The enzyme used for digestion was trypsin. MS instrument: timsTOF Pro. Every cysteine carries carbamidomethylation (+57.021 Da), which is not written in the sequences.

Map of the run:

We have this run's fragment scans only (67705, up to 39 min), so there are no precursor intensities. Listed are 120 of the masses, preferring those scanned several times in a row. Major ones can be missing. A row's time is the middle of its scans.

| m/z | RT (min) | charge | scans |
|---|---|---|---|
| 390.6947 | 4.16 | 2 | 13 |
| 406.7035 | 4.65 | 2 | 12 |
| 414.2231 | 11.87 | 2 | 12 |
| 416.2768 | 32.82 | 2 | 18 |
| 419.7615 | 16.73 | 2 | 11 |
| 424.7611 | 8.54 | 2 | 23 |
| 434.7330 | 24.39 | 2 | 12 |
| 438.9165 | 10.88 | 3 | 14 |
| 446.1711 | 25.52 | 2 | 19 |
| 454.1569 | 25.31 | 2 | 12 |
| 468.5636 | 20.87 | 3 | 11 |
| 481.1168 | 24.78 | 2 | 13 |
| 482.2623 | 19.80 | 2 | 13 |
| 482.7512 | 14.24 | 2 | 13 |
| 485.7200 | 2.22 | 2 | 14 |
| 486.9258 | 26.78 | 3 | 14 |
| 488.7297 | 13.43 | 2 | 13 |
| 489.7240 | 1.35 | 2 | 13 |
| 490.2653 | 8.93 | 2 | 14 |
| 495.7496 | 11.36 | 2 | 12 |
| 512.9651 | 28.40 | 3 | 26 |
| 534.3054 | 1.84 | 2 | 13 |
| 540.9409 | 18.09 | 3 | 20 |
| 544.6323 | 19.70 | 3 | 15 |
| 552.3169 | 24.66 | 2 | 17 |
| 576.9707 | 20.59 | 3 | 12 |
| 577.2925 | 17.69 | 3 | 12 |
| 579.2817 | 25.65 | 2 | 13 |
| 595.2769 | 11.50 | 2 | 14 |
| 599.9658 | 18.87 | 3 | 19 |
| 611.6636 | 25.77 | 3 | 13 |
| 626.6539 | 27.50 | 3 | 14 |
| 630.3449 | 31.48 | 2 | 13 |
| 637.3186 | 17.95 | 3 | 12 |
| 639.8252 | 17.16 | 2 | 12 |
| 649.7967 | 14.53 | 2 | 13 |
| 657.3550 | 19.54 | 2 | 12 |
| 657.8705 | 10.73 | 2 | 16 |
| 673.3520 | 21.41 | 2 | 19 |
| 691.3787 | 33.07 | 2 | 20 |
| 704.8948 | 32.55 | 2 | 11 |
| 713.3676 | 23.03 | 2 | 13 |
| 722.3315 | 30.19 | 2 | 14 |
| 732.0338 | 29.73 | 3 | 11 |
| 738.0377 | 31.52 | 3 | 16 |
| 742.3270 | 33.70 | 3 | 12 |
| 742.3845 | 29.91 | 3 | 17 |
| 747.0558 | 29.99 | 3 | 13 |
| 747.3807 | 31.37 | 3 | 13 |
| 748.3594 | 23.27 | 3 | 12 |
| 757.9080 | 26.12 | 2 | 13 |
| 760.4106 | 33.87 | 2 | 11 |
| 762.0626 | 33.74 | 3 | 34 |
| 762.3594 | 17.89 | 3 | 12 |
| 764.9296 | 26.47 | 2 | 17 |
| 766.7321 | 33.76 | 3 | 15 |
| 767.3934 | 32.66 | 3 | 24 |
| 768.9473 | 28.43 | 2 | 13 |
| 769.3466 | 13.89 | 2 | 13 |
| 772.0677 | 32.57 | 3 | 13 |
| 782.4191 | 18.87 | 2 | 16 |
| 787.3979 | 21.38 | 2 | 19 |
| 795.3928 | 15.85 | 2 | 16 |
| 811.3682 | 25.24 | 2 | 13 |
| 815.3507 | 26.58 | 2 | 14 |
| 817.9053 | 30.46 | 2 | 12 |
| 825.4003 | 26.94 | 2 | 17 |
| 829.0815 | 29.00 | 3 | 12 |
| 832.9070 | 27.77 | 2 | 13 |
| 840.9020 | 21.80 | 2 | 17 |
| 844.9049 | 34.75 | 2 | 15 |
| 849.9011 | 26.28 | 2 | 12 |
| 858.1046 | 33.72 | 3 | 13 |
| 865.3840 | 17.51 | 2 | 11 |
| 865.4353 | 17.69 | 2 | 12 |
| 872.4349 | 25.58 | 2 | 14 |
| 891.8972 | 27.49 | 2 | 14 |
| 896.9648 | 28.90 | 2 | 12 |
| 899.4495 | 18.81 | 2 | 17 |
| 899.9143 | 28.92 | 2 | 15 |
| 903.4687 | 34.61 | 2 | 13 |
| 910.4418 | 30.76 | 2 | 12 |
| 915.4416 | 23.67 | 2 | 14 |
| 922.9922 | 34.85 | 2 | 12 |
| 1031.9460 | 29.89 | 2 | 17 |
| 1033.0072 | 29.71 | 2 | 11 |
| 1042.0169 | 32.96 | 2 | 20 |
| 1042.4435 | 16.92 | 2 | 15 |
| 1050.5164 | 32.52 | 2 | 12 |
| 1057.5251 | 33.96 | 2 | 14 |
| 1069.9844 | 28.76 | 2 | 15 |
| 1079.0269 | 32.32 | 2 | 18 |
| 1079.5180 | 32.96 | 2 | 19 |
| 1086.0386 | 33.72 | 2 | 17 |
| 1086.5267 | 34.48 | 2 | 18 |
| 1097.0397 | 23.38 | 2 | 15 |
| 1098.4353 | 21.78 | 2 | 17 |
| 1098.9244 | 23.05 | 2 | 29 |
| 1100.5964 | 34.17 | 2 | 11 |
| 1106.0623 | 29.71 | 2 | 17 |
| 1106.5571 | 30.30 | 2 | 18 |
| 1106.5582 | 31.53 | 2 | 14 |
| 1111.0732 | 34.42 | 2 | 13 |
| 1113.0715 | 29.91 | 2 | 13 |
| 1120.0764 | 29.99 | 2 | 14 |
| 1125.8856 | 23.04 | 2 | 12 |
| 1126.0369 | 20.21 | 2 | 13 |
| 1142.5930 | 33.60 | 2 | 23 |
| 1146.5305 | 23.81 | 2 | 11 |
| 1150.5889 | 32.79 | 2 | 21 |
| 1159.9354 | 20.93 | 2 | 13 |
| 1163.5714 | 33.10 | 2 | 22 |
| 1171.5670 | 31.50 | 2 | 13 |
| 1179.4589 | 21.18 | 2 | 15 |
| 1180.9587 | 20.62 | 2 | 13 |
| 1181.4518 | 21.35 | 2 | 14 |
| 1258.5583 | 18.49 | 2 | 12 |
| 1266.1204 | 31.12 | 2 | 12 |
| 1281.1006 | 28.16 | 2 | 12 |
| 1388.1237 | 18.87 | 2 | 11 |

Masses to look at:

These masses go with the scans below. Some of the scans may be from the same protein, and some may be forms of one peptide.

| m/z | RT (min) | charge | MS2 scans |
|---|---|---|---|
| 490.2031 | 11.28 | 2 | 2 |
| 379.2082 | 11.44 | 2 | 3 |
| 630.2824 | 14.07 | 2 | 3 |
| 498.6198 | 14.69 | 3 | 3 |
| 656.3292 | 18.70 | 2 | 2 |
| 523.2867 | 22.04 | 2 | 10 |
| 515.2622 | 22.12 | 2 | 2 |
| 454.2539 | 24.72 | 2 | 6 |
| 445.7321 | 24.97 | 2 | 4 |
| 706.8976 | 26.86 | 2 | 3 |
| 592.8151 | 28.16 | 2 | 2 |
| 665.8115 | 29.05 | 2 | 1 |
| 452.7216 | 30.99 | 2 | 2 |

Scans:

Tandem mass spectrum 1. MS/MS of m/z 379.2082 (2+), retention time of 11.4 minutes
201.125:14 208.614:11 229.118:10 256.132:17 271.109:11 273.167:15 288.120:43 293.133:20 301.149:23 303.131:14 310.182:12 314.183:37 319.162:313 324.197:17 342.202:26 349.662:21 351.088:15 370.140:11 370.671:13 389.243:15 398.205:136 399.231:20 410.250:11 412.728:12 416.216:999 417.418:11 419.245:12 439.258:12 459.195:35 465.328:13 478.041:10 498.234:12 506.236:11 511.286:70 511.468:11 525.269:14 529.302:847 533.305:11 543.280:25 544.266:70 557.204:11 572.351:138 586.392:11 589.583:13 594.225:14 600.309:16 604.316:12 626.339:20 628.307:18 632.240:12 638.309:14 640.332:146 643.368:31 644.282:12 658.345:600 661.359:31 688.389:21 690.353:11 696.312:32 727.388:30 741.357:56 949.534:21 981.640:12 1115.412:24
Top hit: DLLNSVP 65%
Fragment ions:
416.216 → y4
529.302 → y5
229.118 → b2
342.202 → b3
543.280 → b5
398.205 → y4-H2O
511.286 → y5-H2O
324.197 → b3-H2O
525.269 → b5-H2O
201.125 → a2

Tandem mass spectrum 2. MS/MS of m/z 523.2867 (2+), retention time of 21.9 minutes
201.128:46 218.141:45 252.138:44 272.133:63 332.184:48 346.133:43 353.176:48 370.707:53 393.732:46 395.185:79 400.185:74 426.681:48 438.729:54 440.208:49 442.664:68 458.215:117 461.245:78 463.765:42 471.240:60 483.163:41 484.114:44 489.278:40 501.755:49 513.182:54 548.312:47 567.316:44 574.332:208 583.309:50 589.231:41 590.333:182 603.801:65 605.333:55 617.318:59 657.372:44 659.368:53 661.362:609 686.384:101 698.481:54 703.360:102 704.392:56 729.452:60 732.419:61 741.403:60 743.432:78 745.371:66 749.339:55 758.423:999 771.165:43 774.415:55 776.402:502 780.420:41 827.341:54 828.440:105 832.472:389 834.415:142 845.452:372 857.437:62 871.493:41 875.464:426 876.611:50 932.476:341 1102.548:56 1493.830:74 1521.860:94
Top hit: GIVDSITGQR 95%
Fragment ions:
461.245 → y4
574.332 → y5
661.362 → y6
776.402 → y7
875.464 → y8
686.384 → b7
857.437 → y8-H2O
567.316 → b6-H2O

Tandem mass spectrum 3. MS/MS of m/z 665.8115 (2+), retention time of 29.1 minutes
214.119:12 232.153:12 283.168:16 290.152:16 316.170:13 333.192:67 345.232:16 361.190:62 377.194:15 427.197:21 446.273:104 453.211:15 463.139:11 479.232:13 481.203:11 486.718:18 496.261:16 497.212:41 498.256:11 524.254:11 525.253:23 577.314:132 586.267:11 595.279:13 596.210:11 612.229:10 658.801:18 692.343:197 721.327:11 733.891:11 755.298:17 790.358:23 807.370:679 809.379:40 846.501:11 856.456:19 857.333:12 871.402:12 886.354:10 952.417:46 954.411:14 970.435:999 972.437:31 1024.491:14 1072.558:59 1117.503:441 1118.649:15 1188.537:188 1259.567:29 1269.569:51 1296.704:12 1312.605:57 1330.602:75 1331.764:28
Top hit: AAAFLCCSFQR 70%
Fragment ions:
857.333 → y6
970.435 → y7
1117.503 → y8
1188.537 → y9
1259.567 → y10
214.119 → b3
361.190 → b4
952.417 → y7-H2O
586.267 → y9-NH3++
333.192 → a4
290.152 → internal-AAF

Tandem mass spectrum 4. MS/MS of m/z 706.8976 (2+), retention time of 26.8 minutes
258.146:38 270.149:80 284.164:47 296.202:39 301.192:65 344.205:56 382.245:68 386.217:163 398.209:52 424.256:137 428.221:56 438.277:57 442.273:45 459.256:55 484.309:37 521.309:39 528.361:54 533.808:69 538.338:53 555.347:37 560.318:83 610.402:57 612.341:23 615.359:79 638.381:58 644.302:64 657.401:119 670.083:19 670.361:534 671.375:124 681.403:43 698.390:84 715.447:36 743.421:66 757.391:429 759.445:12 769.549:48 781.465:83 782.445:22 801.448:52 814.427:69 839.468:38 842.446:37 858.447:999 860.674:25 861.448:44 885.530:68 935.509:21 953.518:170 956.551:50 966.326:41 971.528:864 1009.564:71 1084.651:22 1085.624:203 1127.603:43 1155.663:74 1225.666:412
Top hit: SGILAITM[+15.9949]KTFSK 35%
Fragment ions:
757.391 → y6
858.447 → y7
971.528 → y8
1155.663 → y10
258.146 → b3
442.273 → b5
555.347 → b6
953.518 → y8-H2O
424.256 → b5-H2O
638.381 → b7-H2O
698.390 → precursor-NH3++

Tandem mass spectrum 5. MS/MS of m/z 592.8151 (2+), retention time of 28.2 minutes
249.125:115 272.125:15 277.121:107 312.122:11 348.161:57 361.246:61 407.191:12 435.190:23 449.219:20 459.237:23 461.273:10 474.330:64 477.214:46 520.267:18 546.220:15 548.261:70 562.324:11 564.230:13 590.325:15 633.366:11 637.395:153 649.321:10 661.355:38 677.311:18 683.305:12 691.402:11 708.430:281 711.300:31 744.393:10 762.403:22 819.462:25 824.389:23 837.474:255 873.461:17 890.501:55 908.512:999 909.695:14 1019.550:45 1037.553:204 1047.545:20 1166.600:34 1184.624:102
Top hit: no confident match

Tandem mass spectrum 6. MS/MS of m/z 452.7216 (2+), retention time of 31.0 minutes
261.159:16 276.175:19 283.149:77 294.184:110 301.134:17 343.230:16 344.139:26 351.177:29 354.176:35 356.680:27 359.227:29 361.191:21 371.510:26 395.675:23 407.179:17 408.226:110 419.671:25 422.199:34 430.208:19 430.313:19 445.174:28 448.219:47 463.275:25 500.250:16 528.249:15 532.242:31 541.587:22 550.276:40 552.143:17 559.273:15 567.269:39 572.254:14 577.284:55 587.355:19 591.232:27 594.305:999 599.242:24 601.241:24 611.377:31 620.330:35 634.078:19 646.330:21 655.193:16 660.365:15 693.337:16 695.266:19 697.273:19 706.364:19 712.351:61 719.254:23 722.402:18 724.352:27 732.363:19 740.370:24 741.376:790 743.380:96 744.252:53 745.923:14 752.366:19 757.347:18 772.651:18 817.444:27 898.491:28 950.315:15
Top hit: not identified

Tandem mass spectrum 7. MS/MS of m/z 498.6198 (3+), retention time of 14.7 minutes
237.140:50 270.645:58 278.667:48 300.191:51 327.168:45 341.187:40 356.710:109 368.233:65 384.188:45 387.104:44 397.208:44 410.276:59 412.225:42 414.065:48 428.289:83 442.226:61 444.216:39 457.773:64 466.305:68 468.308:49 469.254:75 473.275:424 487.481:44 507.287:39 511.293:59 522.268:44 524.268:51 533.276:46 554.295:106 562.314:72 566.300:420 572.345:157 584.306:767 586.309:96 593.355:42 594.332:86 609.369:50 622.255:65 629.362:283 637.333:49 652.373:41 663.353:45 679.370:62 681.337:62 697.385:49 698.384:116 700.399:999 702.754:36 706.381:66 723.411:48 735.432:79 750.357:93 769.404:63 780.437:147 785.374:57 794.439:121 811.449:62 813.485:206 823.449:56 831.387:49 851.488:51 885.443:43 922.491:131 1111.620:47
Top hit: no peptide assigned

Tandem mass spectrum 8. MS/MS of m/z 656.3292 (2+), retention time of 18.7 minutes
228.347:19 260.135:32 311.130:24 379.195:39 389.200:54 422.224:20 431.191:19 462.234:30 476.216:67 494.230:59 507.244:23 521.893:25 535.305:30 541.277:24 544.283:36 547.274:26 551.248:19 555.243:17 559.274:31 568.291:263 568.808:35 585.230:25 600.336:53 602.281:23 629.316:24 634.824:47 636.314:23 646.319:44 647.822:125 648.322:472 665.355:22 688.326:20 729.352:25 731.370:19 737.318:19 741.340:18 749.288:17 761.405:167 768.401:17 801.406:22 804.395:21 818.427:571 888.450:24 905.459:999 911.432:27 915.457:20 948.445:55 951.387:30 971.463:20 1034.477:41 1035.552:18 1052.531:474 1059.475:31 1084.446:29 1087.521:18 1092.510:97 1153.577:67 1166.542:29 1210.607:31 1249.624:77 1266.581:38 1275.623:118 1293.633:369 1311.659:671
Top hit: unassigned

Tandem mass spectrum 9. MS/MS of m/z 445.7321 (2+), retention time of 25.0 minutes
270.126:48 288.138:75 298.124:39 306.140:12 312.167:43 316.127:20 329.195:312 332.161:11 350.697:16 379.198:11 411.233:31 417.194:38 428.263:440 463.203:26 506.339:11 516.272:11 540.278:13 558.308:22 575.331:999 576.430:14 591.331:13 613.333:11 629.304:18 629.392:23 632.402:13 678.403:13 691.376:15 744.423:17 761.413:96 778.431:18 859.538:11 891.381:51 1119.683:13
Top hit: unassigned

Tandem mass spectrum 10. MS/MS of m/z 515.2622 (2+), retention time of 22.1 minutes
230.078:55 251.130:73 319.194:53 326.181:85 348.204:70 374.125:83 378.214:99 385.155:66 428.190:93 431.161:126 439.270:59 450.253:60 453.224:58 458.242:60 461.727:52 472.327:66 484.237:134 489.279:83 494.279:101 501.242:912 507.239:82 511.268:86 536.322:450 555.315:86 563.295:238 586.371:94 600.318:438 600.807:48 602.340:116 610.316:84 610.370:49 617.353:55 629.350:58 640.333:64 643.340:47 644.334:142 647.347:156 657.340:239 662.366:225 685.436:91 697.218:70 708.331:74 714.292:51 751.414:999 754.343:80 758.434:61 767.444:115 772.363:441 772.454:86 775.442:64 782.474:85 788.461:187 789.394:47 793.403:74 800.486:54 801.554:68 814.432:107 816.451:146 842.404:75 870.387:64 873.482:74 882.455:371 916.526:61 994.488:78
Top hit: FMKVGYER 85%
Fragment ions:
751.414 → y6
882.455 → y7
563.295 → b5

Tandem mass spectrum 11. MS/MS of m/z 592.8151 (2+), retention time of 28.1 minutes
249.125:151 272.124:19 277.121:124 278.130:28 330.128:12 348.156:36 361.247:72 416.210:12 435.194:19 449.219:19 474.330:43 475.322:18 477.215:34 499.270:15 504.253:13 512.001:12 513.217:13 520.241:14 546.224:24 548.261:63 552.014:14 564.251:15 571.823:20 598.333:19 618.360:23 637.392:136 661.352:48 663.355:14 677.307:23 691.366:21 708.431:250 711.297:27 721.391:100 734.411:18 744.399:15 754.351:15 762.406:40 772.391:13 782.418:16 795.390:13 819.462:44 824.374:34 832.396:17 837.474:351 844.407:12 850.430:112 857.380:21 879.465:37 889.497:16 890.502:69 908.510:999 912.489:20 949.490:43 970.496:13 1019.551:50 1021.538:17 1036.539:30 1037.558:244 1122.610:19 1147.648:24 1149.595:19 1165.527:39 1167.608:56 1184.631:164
Top hit: no confident match

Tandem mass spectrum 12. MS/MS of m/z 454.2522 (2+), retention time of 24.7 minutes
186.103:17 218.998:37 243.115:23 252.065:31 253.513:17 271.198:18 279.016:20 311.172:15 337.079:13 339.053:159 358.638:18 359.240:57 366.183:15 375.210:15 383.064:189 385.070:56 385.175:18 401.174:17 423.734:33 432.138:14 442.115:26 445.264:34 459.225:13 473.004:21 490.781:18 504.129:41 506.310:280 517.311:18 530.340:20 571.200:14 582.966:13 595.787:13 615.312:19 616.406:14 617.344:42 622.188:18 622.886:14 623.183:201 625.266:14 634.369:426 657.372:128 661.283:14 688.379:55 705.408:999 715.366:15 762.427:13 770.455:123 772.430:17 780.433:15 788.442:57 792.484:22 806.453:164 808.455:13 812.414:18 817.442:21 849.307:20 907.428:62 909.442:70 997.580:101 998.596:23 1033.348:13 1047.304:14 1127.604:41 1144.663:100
Top hit: TTGILMGSK 75%
Fragment ions:
705.408 → y7
806.453 → y8
617.344 → b6
688.379 → y7-NH3
788.442 → y8-H2O

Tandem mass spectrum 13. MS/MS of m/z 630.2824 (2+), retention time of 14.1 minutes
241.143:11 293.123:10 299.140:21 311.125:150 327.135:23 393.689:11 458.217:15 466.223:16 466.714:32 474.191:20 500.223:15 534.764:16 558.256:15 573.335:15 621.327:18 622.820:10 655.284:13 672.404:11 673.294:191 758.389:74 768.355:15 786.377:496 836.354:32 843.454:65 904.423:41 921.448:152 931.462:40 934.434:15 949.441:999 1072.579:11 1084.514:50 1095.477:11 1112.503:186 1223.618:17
Top hit: SAALWADAYYE 80%
Fragment ions:
311.125 → y2
474.191 → y3
786.377 → b8
949.441 → b9
1112.503 → b10
921.448 → a9
1084.514 → a10
299.140 → internal-YY-CO
327.135 → internal-YY

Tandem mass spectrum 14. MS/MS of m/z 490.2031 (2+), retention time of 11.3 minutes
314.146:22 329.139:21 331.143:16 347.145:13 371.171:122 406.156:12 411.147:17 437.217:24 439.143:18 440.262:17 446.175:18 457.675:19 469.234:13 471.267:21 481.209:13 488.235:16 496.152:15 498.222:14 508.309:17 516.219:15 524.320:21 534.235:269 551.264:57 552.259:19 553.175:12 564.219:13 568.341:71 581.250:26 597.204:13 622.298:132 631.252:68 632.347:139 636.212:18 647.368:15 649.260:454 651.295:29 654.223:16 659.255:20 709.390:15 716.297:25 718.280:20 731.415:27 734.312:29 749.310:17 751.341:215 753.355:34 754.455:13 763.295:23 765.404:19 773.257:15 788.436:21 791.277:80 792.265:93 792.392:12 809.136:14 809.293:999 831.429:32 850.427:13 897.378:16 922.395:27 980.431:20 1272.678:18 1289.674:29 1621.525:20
Top hit: no reliable match

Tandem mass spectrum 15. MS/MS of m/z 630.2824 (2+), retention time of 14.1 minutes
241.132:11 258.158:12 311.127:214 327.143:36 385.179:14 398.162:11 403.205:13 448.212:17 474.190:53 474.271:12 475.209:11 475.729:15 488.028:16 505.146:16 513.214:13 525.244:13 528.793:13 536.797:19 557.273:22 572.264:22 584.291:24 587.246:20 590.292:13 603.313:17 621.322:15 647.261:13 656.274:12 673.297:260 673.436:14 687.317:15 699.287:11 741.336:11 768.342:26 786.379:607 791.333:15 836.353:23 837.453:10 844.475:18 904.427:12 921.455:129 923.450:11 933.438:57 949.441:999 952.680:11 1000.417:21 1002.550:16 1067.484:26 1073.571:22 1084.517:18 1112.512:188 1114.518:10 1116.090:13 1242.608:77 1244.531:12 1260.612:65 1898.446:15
Top hit: SAALWADAYYE 85%
Fragment ions:
311.127 → y2
474.190 → y3
786.379 → b8
949.441 → b9
1112.512 → b10
921.455 → a9
1084.517 → a10

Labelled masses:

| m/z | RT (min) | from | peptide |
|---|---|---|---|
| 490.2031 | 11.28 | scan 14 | unassigned |
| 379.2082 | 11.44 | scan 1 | DLLNSVP (uncertain) |
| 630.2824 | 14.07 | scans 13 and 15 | SAALWADAYYE |
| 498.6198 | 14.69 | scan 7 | unassigned |
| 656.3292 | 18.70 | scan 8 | unassigned |
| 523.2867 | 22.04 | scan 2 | GIVDSITGQR |
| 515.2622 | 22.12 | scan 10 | FMKVGYER |
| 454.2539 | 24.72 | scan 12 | TTGILMGSK (uncertain) |
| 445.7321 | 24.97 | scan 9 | unassigned |
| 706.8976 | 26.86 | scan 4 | SGILAITM[+15.9949]KTFSK (only a guess) |
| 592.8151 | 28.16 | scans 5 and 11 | unassigned |
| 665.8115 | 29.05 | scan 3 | AAAFLCCSFQR (uncertain) |
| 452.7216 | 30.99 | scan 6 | unassigned |